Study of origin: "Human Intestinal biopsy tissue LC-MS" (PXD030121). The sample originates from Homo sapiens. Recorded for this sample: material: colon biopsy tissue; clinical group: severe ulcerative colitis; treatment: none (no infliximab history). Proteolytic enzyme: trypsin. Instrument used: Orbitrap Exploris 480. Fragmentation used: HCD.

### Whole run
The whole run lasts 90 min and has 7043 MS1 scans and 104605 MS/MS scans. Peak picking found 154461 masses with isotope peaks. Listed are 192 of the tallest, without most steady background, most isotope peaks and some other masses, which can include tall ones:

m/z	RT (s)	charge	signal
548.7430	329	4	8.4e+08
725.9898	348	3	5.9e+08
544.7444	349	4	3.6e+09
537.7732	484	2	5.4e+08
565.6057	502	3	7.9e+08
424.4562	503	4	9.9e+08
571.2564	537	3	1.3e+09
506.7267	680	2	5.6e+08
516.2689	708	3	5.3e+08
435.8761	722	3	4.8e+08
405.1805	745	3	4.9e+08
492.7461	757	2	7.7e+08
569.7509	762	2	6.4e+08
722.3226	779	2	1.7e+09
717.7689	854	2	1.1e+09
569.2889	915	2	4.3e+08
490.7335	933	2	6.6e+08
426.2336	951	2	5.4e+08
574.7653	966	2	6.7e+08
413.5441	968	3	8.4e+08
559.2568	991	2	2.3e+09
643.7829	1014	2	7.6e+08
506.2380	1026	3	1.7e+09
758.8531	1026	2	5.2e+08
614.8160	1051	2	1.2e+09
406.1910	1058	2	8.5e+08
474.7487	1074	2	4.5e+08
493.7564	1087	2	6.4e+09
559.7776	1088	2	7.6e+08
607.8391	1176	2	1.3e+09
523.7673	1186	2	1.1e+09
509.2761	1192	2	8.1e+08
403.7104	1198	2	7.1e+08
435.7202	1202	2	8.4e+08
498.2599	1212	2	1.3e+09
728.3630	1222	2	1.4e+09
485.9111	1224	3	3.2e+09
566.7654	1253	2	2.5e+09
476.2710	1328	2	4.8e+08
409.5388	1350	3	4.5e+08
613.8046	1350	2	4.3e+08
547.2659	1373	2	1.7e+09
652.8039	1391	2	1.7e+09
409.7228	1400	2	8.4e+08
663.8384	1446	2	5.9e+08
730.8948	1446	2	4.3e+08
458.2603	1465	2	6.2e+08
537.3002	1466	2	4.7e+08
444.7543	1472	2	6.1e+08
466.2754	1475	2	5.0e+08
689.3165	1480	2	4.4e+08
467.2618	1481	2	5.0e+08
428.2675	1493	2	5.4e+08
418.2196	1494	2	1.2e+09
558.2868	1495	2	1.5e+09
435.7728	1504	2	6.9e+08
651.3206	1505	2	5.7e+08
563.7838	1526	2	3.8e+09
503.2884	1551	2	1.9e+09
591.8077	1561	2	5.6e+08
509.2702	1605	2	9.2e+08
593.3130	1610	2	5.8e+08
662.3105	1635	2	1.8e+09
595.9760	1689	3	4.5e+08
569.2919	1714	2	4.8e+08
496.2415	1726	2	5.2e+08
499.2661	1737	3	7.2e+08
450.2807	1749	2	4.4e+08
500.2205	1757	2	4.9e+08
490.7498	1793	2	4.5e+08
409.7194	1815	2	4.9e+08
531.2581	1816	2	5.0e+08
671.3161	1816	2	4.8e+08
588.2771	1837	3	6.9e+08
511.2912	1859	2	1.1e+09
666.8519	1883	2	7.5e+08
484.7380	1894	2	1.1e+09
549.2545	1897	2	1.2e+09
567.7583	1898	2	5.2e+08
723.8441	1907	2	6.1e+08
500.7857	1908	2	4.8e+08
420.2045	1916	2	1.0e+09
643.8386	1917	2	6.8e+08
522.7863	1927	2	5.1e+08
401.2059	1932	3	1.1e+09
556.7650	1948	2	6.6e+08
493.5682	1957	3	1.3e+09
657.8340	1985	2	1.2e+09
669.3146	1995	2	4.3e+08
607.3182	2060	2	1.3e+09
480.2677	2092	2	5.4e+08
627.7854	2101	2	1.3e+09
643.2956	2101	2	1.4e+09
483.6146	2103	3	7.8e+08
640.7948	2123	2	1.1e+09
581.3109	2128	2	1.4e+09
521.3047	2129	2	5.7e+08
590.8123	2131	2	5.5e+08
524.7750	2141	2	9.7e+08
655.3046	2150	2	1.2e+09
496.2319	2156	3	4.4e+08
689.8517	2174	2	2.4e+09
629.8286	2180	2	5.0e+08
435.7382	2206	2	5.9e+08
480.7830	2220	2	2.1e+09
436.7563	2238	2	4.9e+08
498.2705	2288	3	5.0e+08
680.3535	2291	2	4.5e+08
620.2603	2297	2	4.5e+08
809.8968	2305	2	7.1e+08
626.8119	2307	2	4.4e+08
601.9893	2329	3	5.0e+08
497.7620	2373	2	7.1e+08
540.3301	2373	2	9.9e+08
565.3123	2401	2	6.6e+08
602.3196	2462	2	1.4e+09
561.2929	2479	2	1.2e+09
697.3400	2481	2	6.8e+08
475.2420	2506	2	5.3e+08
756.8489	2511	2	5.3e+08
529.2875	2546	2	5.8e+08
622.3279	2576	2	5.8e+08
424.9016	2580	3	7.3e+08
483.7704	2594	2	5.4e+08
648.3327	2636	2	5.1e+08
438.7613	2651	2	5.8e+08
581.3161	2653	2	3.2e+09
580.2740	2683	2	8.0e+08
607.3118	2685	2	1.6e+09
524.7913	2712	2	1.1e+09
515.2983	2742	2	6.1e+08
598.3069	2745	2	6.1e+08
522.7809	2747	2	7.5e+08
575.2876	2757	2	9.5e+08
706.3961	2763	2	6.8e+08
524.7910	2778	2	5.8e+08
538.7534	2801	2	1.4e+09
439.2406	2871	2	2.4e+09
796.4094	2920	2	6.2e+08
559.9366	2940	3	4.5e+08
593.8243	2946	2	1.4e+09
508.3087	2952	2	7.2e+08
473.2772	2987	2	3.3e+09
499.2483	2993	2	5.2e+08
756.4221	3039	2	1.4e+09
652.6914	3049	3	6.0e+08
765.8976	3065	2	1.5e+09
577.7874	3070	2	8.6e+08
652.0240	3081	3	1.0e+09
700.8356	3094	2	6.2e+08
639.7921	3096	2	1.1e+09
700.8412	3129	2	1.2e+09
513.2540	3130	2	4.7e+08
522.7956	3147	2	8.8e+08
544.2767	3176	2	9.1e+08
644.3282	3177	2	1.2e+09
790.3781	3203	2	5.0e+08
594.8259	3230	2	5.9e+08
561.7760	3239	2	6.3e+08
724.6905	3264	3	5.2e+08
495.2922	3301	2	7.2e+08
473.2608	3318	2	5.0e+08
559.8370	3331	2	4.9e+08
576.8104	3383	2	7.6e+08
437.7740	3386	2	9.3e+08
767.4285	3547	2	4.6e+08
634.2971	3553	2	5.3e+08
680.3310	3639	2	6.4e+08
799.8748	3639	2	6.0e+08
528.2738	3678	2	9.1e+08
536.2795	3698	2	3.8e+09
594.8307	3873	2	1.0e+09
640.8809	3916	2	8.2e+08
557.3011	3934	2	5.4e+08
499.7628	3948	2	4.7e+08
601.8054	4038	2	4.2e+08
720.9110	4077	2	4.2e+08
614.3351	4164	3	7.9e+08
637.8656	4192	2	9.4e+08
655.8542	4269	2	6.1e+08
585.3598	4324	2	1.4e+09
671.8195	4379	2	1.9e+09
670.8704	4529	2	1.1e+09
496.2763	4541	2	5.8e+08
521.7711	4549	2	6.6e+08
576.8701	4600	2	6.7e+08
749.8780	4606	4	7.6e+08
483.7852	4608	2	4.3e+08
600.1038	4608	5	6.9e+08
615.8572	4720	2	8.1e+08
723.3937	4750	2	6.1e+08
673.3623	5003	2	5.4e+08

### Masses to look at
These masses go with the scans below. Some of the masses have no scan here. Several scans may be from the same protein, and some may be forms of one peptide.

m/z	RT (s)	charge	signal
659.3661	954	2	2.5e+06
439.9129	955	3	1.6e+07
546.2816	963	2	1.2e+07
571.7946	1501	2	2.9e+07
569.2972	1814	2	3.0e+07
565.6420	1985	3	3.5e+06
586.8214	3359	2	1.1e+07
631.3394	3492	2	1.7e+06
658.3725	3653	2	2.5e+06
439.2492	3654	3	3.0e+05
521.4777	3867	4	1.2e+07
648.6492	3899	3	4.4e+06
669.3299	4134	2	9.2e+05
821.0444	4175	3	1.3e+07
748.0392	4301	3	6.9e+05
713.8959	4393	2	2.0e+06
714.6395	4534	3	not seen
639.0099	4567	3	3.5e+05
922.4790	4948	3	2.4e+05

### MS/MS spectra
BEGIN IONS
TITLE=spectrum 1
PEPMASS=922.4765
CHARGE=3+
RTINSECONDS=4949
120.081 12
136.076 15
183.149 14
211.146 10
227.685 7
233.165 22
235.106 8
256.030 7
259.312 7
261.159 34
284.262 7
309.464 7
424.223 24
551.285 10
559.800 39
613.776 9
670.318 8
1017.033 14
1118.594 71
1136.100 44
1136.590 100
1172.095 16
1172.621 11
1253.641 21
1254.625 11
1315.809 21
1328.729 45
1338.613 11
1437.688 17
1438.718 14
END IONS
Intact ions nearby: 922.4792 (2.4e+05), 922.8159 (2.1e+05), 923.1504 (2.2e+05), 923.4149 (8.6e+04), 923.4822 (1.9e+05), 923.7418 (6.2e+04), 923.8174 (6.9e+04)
Call: LFYAPAAGGPEELVPIPGNTNYAILR and a sodium ion in place of a proton (+21.982 Da), position not fixed by the fragments, low
Source protein: Collagen alpha-1(XII) chain (COL12A1, Q99715), if the peptide is right
Fragment assignments: {"1118.594": "y10", "559.800": "y10++", "1328.729": "y12 +PI", "1136.100": "y22++", "261.159": "b2 +LF", "424.223": "b3 +Y", "1437.688": "b14", "551.285": "y10-NH3++", "233.165": "a2", "183.149": "internal PI-CO", "211.146": "internal PI", "235.106": "internal YA", "120.081": "imm. F", "136.076": "imm. Y"}

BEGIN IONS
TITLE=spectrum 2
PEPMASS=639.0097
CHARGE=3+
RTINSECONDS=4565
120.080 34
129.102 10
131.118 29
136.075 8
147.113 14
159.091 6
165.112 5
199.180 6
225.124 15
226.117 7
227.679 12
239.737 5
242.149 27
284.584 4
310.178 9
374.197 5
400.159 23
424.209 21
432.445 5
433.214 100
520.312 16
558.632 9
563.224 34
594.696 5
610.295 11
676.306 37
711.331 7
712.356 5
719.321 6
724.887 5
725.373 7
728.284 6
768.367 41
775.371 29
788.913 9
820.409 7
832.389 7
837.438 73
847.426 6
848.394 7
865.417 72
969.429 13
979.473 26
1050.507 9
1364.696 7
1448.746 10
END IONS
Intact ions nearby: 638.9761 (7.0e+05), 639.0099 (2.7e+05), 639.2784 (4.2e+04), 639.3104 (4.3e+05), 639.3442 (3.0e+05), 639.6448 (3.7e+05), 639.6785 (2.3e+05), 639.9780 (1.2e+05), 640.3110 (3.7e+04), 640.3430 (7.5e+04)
Call: LQPQTTYDITVLPIYK, carrying a sodium ion in place of a proton (+21.982 Da) at an undetermined site, low
Source protein: Collagen alpha-1(XII) chain (COL12A1, Q99715), if the peptide is right
Fragment assignments: {"147.113": "y1 +K", "310.178": "y2 +Y", "520.312": "y4 +PI", "1448.746": "y12", "724.887": "y12++", "788.913": "y13++ +Q", "837.438": "y14++ +P", "558.632": "y14+++", "242.149": "b2 +LQ", "969.429": "b8", "129.102": "y1-H2O", "225.124": "b2-NH3", "728.284": "internal PQTTYD[Cation:Na]", "136.075": "imm. Y"}

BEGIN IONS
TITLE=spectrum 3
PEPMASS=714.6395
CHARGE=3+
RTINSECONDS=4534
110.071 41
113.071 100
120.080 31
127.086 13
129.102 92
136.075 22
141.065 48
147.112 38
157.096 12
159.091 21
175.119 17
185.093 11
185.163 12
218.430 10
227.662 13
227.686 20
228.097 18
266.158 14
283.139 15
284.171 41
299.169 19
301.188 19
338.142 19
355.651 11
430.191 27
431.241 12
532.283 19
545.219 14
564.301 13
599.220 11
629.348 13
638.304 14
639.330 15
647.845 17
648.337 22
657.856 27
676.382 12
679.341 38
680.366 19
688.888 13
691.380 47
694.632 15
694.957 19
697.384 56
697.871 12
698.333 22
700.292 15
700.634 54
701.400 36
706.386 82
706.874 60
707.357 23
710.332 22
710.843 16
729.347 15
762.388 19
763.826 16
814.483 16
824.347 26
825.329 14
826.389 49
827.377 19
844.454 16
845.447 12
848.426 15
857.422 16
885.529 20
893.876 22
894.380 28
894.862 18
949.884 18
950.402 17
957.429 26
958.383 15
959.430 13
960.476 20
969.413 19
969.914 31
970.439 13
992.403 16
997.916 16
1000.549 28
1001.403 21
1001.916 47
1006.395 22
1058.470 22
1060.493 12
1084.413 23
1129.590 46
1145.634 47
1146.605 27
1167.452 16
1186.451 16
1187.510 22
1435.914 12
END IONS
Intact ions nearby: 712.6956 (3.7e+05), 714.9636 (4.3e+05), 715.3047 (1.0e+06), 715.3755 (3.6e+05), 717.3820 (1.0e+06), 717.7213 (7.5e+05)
Call: [Carbamyl]-PSQMEHAMETMM[Oxidation]FTFHK, low
Source protein: Protein S100-A10 (S100A10, P60903), if the peptide is right
Fragment assignments: {"147.112": "y1 +K", "284.171": "y2 +H", "431.241": "y3 +F", "532.283": "y4 +T", "679.341": "y5 +F", "826.389": "y6 +M[Oxidation]", "957.429": "y7 +M", "1058.470": "y8 +T", "1187.510": "y9 +E", "763.826": "y12++ +HAM", "893.876": "y14++ +ME", "1001.403": "y16++ +SQ", "141.065": "b1 +[Carbamyl]-P", "228.097": "b2 +S", "824.347": "b7", "1084.413": "b9 +ME", "129.102": "y1-H2O", "266.158": "y2-H2O", "762.388": "y6-CH4SO", "969.413": "y16-CH4SO++", "992.403": "y16-H2O++", "338.142": "b3-H2O", "599.220": "b5-NH3", "1167.452": "b10-H2O", "113.071": "a1", "110.071": "imm. H", "120.080": "imm. F", "894.380": "y14++ isotope", "969.914": "y16-CH4SO++ isotope"}

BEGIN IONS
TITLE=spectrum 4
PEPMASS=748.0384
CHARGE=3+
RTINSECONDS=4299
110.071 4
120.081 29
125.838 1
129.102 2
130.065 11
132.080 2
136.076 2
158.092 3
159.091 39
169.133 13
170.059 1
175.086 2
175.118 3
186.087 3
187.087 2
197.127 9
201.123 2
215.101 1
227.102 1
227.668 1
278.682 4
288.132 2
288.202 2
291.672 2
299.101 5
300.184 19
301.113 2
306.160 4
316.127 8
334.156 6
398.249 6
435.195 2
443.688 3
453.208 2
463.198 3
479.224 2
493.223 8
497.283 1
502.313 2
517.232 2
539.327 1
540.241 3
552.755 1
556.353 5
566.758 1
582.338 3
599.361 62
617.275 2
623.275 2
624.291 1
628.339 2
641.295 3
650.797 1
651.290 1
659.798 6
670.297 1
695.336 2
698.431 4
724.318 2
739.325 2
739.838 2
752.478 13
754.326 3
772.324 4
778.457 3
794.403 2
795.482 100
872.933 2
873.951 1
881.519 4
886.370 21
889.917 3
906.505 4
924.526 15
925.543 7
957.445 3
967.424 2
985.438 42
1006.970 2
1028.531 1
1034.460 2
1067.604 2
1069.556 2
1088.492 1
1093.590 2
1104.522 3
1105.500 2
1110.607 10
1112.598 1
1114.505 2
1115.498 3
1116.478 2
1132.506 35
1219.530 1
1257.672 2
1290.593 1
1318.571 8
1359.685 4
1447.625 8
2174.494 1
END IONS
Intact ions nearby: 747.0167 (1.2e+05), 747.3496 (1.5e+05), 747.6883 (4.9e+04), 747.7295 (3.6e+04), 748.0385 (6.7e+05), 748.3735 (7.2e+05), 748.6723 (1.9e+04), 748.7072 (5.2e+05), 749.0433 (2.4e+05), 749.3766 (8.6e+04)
Call: DVTHSTMNVFWEPVPGK[Carbamyl]VR, fairly high
Source protein: Collagen alpha-1(XII) chain (COL12A1, Q99715)
Fragment assignments: {"175.118": "y1 +R", "502.313": "y4 +GK[Carbamyl]V", "599.361": "y5 +P", "300.184": "y5++", "698.431": "y6 +V", "795.482": "y7 +P", "398.249": "y7++", "924.526": "y8 +E", "1110.607": "y9 +W", "1257.672": "y10 +F", "215.101": "b2 +DV", "453.208": "b4 +TH", "540.241": "b5 +S", "772.324": "b7 +TM", "886.370": "b8 +N", "443.688": "b8++", "985.438": "b9 +V", "493.223": "b9++", "1132.506": "b10 +F", "566.758": "b10++", "659.798": "b11++ +W", "1447.625": "b12 +E", "724.318": "b12++", "158.092": "y1-NH3", "582.338": "y5-NH3", "291.672": "y5-NH3++", "778.457": "y7-NH3", "906.505": "y8-H2O", "435.195": "b4-H2O", "623.275": "b6-H2O", "967.424": "b9-H2O", "1114.505": "b10-H2O", "650.797": "b11-H2O++", "651.290": "b11-NH3++", "957.445": "a9", "169.133": "internal PV-CO", "197.127": "internal PV", "201.123": "internal VT", "227.102": "internal EP", "288.132": "internal WE-CO", "306.160": "internal FW-CO", "316.127": "internal WE", "334.156": "internal FW", "463.198": "internal FWE", "110.071": "imm. H", "120.081": "imm. F", "159.091": "imm. W"}

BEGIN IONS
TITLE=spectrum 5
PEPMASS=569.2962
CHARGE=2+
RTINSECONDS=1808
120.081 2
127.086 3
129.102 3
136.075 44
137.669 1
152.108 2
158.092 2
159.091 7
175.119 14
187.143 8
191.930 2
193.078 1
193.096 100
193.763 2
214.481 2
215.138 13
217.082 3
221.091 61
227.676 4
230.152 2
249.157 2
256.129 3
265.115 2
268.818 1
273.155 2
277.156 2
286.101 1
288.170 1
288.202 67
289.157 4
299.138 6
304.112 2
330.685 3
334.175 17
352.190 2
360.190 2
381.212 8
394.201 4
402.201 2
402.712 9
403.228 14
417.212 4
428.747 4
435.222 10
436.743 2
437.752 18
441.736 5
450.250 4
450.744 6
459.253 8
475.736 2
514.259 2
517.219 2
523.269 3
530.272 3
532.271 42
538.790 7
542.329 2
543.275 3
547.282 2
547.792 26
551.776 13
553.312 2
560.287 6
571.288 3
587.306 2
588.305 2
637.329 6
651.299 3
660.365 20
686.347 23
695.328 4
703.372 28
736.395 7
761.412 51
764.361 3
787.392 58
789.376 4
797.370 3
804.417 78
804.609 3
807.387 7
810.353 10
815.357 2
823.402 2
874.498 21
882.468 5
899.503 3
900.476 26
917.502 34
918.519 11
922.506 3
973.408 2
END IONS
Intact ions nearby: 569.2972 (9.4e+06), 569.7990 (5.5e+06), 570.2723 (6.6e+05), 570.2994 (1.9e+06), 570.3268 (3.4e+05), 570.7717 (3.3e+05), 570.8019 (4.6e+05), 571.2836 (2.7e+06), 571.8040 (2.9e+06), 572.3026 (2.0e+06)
Call: GYLTK[Carbamyl]EDLR, fairly high
Source protein: Protein S100-A10 (S100A10, P60903)
Fragment assignments: {"175.119": "y1 +R", "288.202": "y2 +L", "403.228": "y3 +D", "532.271": "y4 +E", "703.372": "y5 +K[Carbamyl]", "352.190": "y5++", "804.417": "y6 +T", "402.712": "y6++", "917.502": "y7 +L", "459.253": "y7++", "221.091": "b2 +GY", "334.175": "b3 +L", "435.222": "b4 +T", "158.092": "y1-NH3", "514.259": "y4-H2O", "686.347": "y5-NH3", "787.392": "y6-NH3", "394.201": "y6-NH3++", "900.476": "y7-NH3", "450.250": "y7-H2O++", "450.744": "y7-NH3++", "417.212": "b4-H2O", "193.096": "a2", "560.287": "precursor-H2O++", "187.143": "internal LT-CO", "215.138": "internal LT", "249.157": "internal YL-CO", "273.155": "internal TK[Carbamyl]", "277.156": "internal YL", "136.075": "imm. Y"}

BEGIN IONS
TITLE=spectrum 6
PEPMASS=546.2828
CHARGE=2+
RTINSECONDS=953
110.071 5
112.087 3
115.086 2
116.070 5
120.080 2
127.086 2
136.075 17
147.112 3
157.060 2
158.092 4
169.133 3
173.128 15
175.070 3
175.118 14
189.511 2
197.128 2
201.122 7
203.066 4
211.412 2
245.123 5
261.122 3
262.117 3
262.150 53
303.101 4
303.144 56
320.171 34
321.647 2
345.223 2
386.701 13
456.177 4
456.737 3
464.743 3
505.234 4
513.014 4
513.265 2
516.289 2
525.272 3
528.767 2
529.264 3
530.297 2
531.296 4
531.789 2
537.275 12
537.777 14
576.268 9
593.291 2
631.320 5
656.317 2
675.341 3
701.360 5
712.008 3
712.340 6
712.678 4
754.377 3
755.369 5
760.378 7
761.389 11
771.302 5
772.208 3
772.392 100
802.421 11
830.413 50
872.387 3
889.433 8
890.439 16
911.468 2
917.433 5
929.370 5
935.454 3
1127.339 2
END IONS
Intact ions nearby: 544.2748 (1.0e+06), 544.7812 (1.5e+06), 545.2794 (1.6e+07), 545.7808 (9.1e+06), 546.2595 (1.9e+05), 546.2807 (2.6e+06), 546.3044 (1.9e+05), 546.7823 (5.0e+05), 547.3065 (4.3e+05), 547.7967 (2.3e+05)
Call: YRPVAGGESR, high
Source protein: Collagen alpha-1(XII) chain (COL12A1, Q99715)
Fragment assignments: {"175.118": "y1 +R", "262.150": "y2 +S", "505.234": "y5 +GGE", "576.268": "y6 +A", "675.341": "y7 +V", "772.392": "y8 +P", "386.701": "y8++", "464.743": "y9++ +R", "320.171": "b2 +YR", "516.289": "b4 +PV", "701.360": "b7 +AGG", "830.413": "b8 +E", "917.433": "b9 +S", "158.092": "y1-NH3", "245.123": "y2-NH3", "754.377": "y8-H2O", "755.369": "y8-NH3", "911.468": "y9-NH3", "303.144": "b2-NH3", "802.421": "a8", "537.275": "precursor-H2O++", "537.777": "precursor-NH3++", "169.133": "internal PV-CO", "197.128": "internal PV", "112.087": "imm. R-NH3", "136.075": "imm. Y"}

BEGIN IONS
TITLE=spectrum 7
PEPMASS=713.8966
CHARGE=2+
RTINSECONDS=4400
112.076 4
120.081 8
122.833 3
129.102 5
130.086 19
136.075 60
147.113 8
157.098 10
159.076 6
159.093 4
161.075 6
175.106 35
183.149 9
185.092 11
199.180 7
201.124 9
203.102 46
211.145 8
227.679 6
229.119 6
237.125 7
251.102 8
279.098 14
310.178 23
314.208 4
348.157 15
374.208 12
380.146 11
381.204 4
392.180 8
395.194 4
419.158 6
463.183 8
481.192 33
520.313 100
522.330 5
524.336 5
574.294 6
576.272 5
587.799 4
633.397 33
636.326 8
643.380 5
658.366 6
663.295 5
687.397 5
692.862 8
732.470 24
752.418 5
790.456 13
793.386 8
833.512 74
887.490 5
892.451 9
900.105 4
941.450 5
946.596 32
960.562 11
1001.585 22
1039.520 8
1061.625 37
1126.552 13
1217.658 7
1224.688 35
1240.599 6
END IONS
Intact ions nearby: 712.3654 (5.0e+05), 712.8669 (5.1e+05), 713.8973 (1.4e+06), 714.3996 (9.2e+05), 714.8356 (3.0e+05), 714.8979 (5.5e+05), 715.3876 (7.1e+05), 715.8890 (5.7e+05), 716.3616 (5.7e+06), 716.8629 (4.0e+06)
Call: TTYDITVLPIYK, high
Source protein: Collagen alpha-1(XII) chain (COL12A1, Q99715)
Fragment assignments: {"147.113": "y1 +K", "310.178": "y2 +Y", "520.313": "y4 +PI", "633.397": "y5 +L", "732.470": "y6 +V", "833.512": "y7 +T", "946.596": "y8 +I", "1061.625": "y9 +D", "1224.688": "y10 +Y", "203.102": "b2 +TT", "481.192": "b4 +YD", "129.102": "y1-H2O", "130.086": "y1-NH3", "185.092": "b2-H2O", "348.157": "b3-H2O", "463.183": "b4-H2O", "576.272": "b5-H2O", "175.106": "a2", "183.149": "internal LP-CO", "201.124": "internal TV", "211.145": "internal LP", "229.119": "internal DI", "251.102": "internal YD-CO", "279.098": "internal YD", "314.208": "internal ITV", "374.208": "internal PIY", "380.146": "internal TYD", "392.180": "internal YDI", "136.075": "imm. Y"}

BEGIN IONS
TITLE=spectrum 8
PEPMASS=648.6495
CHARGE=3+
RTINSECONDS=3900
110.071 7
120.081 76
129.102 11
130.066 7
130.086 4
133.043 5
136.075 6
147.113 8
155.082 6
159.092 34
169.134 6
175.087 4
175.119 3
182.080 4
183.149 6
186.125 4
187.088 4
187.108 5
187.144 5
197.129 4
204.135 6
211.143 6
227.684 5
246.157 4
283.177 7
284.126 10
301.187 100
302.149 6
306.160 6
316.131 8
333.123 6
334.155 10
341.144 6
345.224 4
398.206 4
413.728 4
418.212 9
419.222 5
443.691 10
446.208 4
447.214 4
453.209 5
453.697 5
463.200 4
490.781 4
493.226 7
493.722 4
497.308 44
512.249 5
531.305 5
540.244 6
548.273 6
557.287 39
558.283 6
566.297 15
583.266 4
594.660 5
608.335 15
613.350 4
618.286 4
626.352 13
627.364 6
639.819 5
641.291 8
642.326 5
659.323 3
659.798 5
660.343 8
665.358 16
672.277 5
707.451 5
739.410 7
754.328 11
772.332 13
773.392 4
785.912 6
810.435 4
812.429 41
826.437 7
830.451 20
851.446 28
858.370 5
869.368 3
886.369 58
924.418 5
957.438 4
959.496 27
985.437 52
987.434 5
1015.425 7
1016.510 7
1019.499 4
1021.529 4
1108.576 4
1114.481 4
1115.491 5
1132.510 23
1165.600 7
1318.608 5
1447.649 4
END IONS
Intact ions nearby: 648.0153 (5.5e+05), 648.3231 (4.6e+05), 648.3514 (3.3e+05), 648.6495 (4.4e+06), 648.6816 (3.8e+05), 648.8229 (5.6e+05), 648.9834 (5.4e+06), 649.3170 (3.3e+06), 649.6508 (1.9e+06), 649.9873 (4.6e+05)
Against scan 4, the neutral mass is about 298.17 Da lighter. The peaks in common include scan 4's b7, b8, b8++, b9, b9++, b10, b11++ and b12. Moved by the same mass: that scan's y5 to 301.187 (y3 here), y7 to 497.308 (y5 here), y8 to 626.352 (y6 here), y9 to 812.429 (y7 here), y10 to 959.496 (y8 here).
Call: DVTHSTMNVFWEPVPGK, high
Source protein: Collagen alpha-1(XII) chain (COL12A1, Q99715)
Fragment assignments: {"147.113": "y1 +K", "204.135": "y2 +G", "301.187": "y3 +P", "497.308": "y5 +PV", "626.352": "y6 +E", "812.429": "y7 +W", "959.496": "y8 +F", "453.209": "b4", "540.244": "b5 +S", "641.291": "b6 +T", "772.332": "b7 +M", "886.369": "b8 +N", "443.691": "b8++", "985.437": "b9 +V", "493.226": "b9++", "1132.510": "b10 +F", "1318.608": "b11 +W", "659.798": "b11++", "1447.649": "b12 +E", "129.102": "y1-H2O", "130.086": "y1-NH3", "186.125": "y2-H2O", "283.177": "y3-H2O", "608.335": "y6-H2O", "398.206": "y7-NH3++", "754.328": "b7-H2O", "1115.491": "b10-NH3", "187.108": "a2", "512.249": "a5", "155.082": "internal PG", "169.134": "internal PV-CO", "197.129": "internal PV", "306.160": "internal FW-CO", "316.131": "internal WE", "334.155": "internal FW", "446.208": "internal TMNV", "463.200": "internal FWE", "110.071": "imm. H", "120.081": "imm. F", "159.092": "imm. W"}

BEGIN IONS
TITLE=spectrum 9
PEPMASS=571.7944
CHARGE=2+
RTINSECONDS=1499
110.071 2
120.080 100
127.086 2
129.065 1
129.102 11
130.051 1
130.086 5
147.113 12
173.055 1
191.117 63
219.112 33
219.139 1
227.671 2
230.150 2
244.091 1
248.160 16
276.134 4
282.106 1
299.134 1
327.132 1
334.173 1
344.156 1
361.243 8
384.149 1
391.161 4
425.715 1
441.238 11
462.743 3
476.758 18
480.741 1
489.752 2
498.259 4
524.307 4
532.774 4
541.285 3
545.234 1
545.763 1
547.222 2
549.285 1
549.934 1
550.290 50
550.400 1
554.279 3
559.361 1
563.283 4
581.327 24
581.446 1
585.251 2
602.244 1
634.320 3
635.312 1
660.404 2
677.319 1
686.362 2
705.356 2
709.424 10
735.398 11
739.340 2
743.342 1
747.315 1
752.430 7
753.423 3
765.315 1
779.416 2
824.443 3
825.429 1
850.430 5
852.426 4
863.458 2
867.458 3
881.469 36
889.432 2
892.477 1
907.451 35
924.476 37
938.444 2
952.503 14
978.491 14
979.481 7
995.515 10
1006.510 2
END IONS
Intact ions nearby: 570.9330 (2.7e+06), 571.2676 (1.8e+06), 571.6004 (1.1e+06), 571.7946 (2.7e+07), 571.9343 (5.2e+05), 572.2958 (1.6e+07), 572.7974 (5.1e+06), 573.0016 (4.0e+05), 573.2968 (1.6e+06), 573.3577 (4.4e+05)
Call: FAGDK[Carbamyl]GYLTK, fairly high
Source protein: Protein S100-A10 (S100A10, P60903)
Fragment assignments: {"147.113": "y1 +K", "248.160": "y2 +T", "361.243": "y3 +L", "524.307": "y4 +Y", "581.327": "y5 +G", "752.430": "y6 +K[Carbamyl]", "867.458": "y7 +D", "924.476": "y8 +G", "462.743": "y8++", "995.515": "y9 +A", "498.259": "y9++", "219.112": "b2 +FA", "276.134": "b3 +G", "391.161": "b4 +D", "129.102": "y1-H2O", "130.086": "y1-NH3", "230.150": "y2-H2O", "735.398": "y6-NH3", "850.430": "y7-NH3", "425.715": "y7-NH3++", "907.451": "y8-NH3", "978.491": "y9-NH3", "489.752": "y9-NH3++", "545.234": "b5-NH3", "765.315": "b7-NH3", "191.117": "a2", "563.283": "precursor-NH3++", "129.065": "internal AG", "173.055": "internal GD", "244.091": "internal AGD", "334.173": "internal GYL", "344.156": "internal GDK[Carbamyl]", "120.080": "imm. F"}

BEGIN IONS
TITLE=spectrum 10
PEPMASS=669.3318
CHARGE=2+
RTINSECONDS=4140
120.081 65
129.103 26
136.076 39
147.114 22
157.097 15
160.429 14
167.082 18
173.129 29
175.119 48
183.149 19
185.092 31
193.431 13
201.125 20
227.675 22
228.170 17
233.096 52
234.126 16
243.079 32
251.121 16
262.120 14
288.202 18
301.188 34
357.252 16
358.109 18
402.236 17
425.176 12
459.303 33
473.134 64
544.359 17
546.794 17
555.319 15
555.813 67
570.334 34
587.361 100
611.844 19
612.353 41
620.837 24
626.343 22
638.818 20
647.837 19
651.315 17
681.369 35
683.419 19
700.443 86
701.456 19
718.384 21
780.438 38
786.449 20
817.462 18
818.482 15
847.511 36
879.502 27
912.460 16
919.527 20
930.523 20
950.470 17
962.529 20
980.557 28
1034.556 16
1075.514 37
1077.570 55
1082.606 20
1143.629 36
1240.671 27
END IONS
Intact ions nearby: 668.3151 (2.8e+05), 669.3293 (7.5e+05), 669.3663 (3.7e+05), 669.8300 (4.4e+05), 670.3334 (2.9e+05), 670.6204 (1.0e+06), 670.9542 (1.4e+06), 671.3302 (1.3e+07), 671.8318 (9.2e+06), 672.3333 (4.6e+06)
Call: EMDDFLQK[Carbamyl]LR, fairly high
Source protein: Phosphomannomutase 2 (PMM2, O15305)
Fragment assignments: {"175.119": "y1 +R", "288.202": "y2 +L", "459.303": "y3 +K[Carbamyl]", "587.361": "y4 +Q", "700.443": "y5 +L", "847.511": "y6 +F", "962.529": "y7 +D", "1077.570": "y8 +D", "570.334": "y4-NH3", "683.419": "y5-NH3", "243.079": "b2-H2O", "358.109": "b3-H2O", "473.134": "b4-H2O", "233.096": "a2", "120.081": "imm. F"}

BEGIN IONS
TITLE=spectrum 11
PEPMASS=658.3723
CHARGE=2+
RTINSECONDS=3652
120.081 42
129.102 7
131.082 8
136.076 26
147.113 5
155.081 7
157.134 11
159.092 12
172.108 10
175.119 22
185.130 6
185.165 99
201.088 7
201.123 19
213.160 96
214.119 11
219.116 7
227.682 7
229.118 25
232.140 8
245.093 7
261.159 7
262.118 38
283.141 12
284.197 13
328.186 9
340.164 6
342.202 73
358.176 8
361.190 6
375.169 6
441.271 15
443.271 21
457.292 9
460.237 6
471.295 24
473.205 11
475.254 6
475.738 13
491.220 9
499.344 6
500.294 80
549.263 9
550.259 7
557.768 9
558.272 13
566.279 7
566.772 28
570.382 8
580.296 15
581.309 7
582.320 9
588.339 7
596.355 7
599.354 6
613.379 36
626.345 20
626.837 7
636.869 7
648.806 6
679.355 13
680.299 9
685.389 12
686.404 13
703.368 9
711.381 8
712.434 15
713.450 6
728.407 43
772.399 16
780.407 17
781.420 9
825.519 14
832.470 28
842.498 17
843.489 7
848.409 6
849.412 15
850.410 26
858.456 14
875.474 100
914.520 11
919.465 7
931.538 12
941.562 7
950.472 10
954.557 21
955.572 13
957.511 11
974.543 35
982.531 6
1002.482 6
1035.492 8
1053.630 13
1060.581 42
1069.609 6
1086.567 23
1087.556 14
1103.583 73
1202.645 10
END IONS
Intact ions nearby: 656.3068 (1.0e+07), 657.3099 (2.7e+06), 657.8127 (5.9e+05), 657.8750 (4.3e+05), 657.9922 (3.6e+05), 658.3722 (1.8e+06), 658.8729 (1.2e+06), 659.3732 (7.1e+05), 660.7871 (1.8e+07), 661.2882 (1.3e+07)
Call: IVEVFDIGPK[Carbamyl]R, fairly high
Source protein: Collagen alpha-1(XII) chain (COL12A1, Q99715)
Fragment assignments: {"175.119": "y1 +R", "443.271": "y3 +PK[Carbamyl]", "500.294": "y4 +G", "613.379": "y5 +I", "728.407": "y6 +D", "875.474": "y7 +F", "974.543": "y8 +V", "1103.583": "y9 +E", "1202.645": "y10 +V", "213.160": "b2 +IV", "342.202": "b3 +E", "441.271": "b4 +V", "588.339": "b5 +F", "703.368": "b6 +D", "596.355": "y5-NH3", "711.381": "y6-NH3", "957.511": "y8-NH3", "1086.567": "y9-NH3", "185.165": "a2", "155.081": "internal GP", "201.123": "internal VE-CO", "229.118": "internal VE", "328.186": "internal VEV", "475.254": "internal VEVF", "120.081": "imm. F"}

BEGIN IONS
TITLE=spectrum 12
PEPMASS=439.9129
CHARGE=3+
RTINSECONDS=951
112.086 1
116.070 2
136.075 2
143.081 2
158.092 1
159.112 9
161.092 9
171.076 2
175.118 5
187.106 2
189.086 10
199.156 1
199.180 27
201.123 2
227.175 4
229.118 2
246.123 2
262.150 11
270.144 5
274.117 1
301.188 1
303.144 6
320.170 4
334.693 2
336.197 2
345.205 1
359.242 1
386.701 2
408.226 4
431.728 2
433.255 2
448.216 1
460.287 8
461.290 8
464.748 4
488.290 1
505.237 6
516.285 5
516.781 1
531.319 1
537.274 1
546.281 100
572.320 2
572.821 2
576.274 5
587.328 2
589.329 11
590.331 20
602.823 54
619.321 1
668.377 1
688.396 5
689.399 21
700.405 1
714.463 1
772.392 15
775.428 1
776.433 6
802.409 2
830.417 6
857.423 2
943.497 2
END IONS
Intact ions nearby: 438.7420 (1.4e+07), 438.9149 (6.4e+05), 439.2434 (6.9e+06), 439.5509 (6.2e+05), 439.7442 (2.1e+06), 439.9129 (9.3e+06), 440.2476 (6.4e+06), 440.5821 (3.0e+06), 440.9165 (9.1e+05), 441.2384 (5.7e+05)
Relative to scan 6, this peptide measures about 226.17 Da heavier. The peaks in common include scan 6's y1, y2, y5, y6, y8, y8++ and y9++.
Call: IIYRPVAGGESR, high
Source protein: Collagen alpha-1(XII) chain (COL12A1, Q99715)
Fragment assignments: {"175.118": "y1 +R", "262.150": "y2 +S", "448.216": "y4 +GE", "505.237": "y5 +G", "576.274": "y6 +A", "772.392": "y8 +PV", "386.701": "y8++", "464.748": "y9++ +R", "546.281": "y10++ +Y", "602.823": "y11++ +I", "227.175": "b2 +II", "158.092": "y1-NH3", "537.274": "y10-H2O++", "199.180": "a2", "320.170": "internal YR", "433.255": "internal IYR", "112.086": "imm. R-NH3", "136.075": "imm. Y"}
Probably co-isolated: TSVETALR (2+), giving b2 189.086, y3 359.242, y4 460.287, y5 589.329, y6 688.396, y7 775.428

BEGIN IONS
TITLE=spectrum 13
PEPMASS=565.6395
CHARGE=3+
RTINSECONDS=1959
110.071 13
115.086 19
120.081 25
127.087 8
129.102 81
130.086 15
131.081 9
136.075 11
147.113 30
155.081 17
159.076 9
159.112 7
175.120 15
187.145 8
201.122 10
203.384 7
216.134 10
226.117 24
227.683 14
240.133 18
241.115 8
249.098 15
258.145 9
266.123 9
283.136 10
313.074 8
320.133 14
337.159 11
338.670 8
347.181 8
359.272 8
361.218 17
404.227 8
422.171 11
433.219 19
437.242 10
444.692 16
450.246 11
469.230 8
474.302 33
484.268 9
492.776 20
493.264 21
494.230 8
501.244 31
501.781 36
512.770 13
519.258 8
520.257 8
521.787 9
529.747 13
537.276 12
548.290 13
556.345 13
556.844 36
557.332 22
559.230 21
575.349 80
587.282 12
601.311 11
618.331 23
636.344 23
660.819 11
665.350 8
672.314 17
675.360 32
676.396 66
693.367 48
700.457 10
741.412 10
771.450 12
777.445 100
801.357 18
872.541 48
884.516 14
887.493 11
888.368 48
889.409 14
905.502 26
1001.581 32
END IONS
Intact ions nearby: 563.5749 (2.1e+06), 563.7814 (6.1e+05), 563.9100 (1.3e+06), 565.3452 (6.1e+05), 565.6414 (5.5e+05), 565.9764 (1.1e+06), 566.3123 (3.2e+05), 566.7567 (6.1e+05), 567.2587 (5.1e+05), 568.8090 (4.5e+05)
Call: QHALSVGPQTTTLSVR, fairly high
Source protein: Collagen alpha-1(XII) chain (COL12A1, Q99715)
Fragment assignments: {"175.120": "y1 +R", "361.218": "y3 +SV", "474.302": "y4 +L", "575.349": "y5 +T", "676.396": "y6 +T", "777.445": "y7 +T", "905.502": "y8 +Q", "501.781": "y9++ +P", "266.123": "b2 +QH", "337.159": "b3 +A", "450.246": "b4 +L", "537.276": "b5 +S", "636.344": "b6 +V", "693.367": "b7 +G", "887.493": "y8-H2O", "492.776": "y9-H2O++", "493.264": "y9-NH3++", "249.098": "b2-NH3", "320.133": "b3-NH3", "433.219": "b4-NH3", "618.331": "b6-H2O", "675.360": "b7-H2O", "338.670": "b7-NH3++", "127.087": "internal GP-CO", "155.081": "internal GP", "201.122": "internal LS", "226.117": "internal PQ", "283.136": "internal GPQ", "110.071": "imm. H"}

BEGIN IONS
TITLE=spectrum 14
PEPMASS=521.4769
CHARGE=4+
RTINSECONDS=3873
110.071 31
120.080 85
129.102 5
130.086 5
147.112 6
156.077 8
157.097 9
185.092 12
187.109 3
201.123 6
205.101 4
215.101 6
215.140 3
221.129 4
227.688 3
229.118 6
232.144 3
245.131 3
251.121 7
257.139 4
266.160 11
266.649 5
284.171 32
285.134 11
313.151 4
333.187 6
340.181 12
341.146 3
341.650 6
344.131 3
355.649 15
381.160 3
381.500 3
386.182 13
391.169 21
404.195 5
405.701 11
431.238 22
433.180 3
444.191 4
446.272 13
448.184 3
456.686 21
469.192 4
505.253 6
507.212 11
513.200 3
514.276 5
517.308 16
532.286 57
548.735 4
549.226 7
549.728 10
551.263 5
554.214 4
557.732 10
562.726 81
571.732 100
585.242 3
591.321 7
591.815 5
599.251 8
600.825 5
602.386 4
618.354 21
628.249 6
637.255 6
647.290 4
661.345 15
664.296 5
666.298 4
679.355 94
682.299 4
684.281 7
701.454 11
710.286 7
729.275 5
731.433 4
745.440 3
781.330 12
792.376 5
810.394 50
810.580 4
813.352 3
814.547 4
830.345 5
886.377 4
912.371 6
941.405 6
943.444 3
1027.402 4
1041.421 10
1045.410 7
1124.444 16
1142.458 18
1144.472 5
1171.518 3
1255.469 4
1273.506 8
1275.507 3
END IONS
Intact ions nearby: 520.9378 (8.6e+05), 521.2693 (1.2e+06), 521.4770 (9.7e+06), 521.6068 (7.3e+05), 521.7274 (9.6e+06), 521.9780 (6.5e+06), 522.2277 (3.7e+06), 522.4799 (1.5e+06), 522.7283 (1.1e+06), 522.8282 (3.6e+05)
Call: PSQMEHAMETMMFTFHK, high
Source protein: Protein S100-A10 (S100A10, P60903)
Fragment assignments: {"147.112": "y1 +K", "284.171": "y2 +H", "431.238": "y3 +F", "532.286": "y4 +T", "266.649": "y4++", "679.355": "y5 +F", "340.181": "y5++", "810.394": "y6 +M", "405.701": "y6++", "1171.518": "y9 +ETM", "185.092": "b2 +PS", "313.151": "b3 +Q", "444.191": "b4 +M", "710.286": "b6 +EH", "355.649": "b6++", "781.330": "b7 +A", "391.169": "b7++", "912.371": "b8 +M", "456.686": "b8++", "1041.421": "b9 +E", "1142.458": "b10 +T", "571.732": "b10++", "1273.506": "b11 +M", "637.255": "b11++", "129.102": "y1-H2O", "130.086": "y1-NH3", "266.160": "y2-H2O", "514.276": "y4-H2O", "661.345": "y5-H2O", "792.376": "y6-H2O", "941.405": "y15-NH3++", "1124.444": "b10-H2O", "562.726": "b10-H2O++", "1255.469": "b11-H2O", "628.249": "b11-H2O++", "157.097": "a2", "682.299": "a6", "257.139": "internal FH-CO", "285.134": "internal FH", "386.182": "internal TFH", "110.071": "imm. H", "120.080": "imm. F"}
Probably co-isolated: VDFPQDQLTALTGR (3+), giving b2 215.101, y3 333.187, y4 446.272, y5 517.308, y6 618.354, b8 943.444

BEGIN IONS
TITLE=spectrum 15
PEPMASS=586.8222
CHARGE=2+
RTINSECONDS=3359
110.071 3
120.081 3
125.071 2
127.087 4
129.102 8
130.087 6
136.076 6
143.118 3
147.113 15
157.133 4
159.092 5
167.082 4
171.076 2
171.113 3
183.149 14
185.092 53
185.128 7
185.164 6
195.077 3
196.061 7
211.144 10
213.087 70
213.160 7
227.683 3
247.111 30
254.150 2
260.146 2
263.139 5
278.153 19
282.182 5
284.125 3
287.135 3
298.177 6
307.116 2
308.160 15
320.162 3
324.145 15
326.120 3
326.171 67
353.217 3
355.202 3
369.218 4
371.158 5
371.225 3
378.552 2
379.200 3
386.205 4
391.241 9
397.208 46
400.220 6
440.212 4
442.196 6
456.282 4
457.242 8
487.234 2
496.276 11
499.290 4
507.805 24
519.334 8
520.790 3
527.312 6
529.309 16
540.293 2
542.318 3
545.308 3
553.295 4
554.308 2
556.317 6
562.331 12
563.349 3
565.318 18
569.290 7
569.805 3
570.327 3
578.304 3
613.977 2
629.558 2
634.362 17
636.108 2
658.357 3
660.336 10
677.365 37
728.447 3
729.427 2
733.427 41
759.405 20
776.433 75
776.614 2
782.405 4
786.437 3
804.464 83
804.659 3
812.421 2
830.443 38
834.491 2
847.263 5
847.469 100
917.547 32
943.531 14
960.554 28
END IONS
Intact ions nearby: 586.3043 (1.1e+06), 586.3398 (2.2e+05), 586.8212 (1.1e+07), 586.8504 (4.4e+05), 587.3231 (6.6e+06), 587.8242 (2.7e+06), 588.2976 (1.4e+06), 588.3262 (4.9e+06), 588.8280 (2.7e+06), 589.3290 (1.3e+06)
Call: DPLAVDK[Carbamyl]IMK, fairly high
Source protein: Protein S100-A10 (S100A10, P60903)
Fragment assignments: {"147.113": "y1 +K", "278.153": "y2 +M", "391.241": "y3 +I", "677.365": "y5 +DK[Carbamyl]", "776.433": "y6 +V", "847.469": "y7 +A", "960.554": "y8 +L", "529.309": "y9++ +P", "213.087": "b2 +DP", "326.171": "b3 +L", "397.208": "b4 +A", "496.276": "b5 +V", "782.405": "b7 +DK[Carbamyl]", "129.102": "y1-H2O", "130.087": "y1-NH3", "545.308": "y4-NH3", "660.336": "y5-NH3", "759.405": "y6-NH3", "830.443": "y7-NH3", "943.531": "y8-NH3", "520.790": "y9-NH3++", "195.077": "b2-H2O", "308.160": "b3-H2O", "379.200": "b4-H2O", "185.092": "a2", "298.177": "a3", "578.304": "precursor-NH3++", "143.118": "internal AV-CO", "157.133": "internal LA-CO", "171.113": "internal AV", "183.149": "internal PL-CO", "185.128": "internal LA", "211.144": "internal PL", "282.182": "internal PLA", "287.135": "internal DK[Carbamyl]", "386.205": "internal VDK[Carbamyl]", "400.220": "internal DK[Carbamyl]I", "457.242": "internal AVDK[Carbamyl]", "499.290": "internal VDK[Carbamyl]I"}

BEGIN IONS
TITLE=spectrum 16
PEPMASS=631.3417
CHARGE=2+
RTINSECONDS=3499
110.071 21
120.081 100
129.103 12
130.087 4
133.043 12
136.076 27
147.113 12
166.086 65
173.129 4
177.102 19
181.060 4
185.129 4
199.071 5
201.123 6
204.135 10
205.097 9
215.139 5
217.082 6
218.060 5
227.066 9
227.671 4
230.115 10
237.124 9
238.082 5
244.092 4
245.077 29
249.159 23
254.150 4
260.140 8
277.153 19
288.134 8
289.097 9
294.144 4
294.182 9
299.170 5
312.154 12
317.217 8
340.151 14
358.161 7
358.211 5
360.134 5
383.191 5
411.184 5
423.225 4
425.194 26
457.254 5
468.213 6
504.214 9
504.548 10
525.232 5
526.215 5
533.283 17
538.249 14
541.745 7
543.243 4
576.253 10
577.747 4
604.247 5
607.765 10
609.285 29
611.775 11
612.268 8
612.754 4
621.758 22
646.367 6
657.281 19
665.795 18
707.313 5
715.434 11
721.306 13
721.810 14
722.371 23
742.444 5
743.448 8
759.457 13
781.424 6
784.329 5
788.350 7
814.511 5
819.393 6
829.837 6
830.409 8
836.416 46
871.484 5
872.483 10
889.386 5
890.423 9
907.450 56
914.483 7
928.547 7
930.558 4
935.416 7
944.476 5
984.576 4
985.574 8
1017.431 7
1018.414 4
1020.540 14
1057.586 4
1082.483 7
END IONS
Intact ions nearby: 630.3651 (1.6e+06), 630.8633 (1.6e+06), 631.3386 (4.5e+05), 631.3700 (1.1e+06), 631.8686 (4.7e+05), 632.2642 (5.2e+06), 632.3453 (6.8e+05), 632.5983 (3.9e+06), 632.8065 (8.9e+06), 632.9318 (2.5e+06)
Call: GFENVELGVIGK, high
Source protein: Protein FAM177A1 (FAM177A1, Q8N128)
Fragment assignments: {"147.113": "y1 +K", "204.135": "y2 +G", "317.217": "y3 +I", "715.434": "y7", "814.511": "y8 +V", "928.547": "y9 +N", "1057.586": "y10 +E", "205.097": "b2 +GF", "129.103": "y1-H2O", "130.087": "y1-NH3", "177.102": "a2", "120.081": "imm. F"}

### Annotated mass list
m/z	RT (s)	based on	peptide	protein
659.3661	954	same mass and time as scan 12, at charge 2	IIYRPVAGGESR	COL12A1
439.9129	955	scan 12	IIYRPVAGGESR	COL12A1
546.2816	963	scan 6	YRPVAGGESR	COL12A1
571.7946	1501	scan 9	FAGDK[Carbamyl]GYLTK	S100A10
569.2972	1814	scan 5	GYLTK[Carbamyl]EDLR	S100A10
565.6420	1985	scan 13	QHALSVGPQTTTLSVR	COL12A1
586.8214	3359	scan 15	DPLAVDK[Carbamyl]IMK	S100A10
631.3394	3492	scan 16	GFENVELGVIGK	FAM177A1
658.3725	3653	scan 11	IVEVFDIGPK[Carbamyl]R	COL12A1
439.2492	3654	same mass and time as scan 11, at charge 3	IVEVFDIGPK[Carbamyl]R	COL12A1
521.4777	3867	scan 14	PSQMEHAMETMMFTFHK	S100A10
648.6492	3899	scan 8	DVTHSTMNVFWEPVPGK	COL12A1
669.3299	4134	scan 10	EMDDFLQK[Carbamyl]LR	PMM2
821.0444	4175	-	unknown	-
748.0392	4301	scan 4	DVTHSTMNVFWEPVPGK[Carbamyl]VR	COL12A1
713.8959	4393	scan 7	TTYDITVLPIYK	COL12A1
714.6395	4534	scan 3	[Carbamyl]-PSQMEHAMETMM[Oxidation]FTFHK (uncertain)	S100A10, if the peptide is right
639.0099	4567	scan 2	LQPQTTYDITVLPIYK with a sodium ion in place of a proton (+21.982 Da); the site is not settled (only a guess)	COL12A1, if the peptide is right
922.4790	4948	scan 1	LFYAPAAGGPEELVPIPGNTNYAILR, carrying a sodium ion in place of a proton (+21.982 Da) at an undetermined site (only a guess)	COL12A1, if the peptide is right

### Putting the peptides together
- Scans 4, 6, 7, 8, 11, 12 and 13: 7 peptides of Collagen alpha-1(XII) chain (COL12A1, Q99715). These scans cover residues 377-392, 755-766, 1059-1070, 1225-1235 and 1576-1594 of its 3063 residues. Scans 1 and 2 may belong here too.
- Scans 5, 9, 14 and 15: 4 peptides of Protein S100-A10 (S100A10, P60903). These scans cover residues 2-32 and 48-57 of its 97 residues. Scan 3 may belong here too.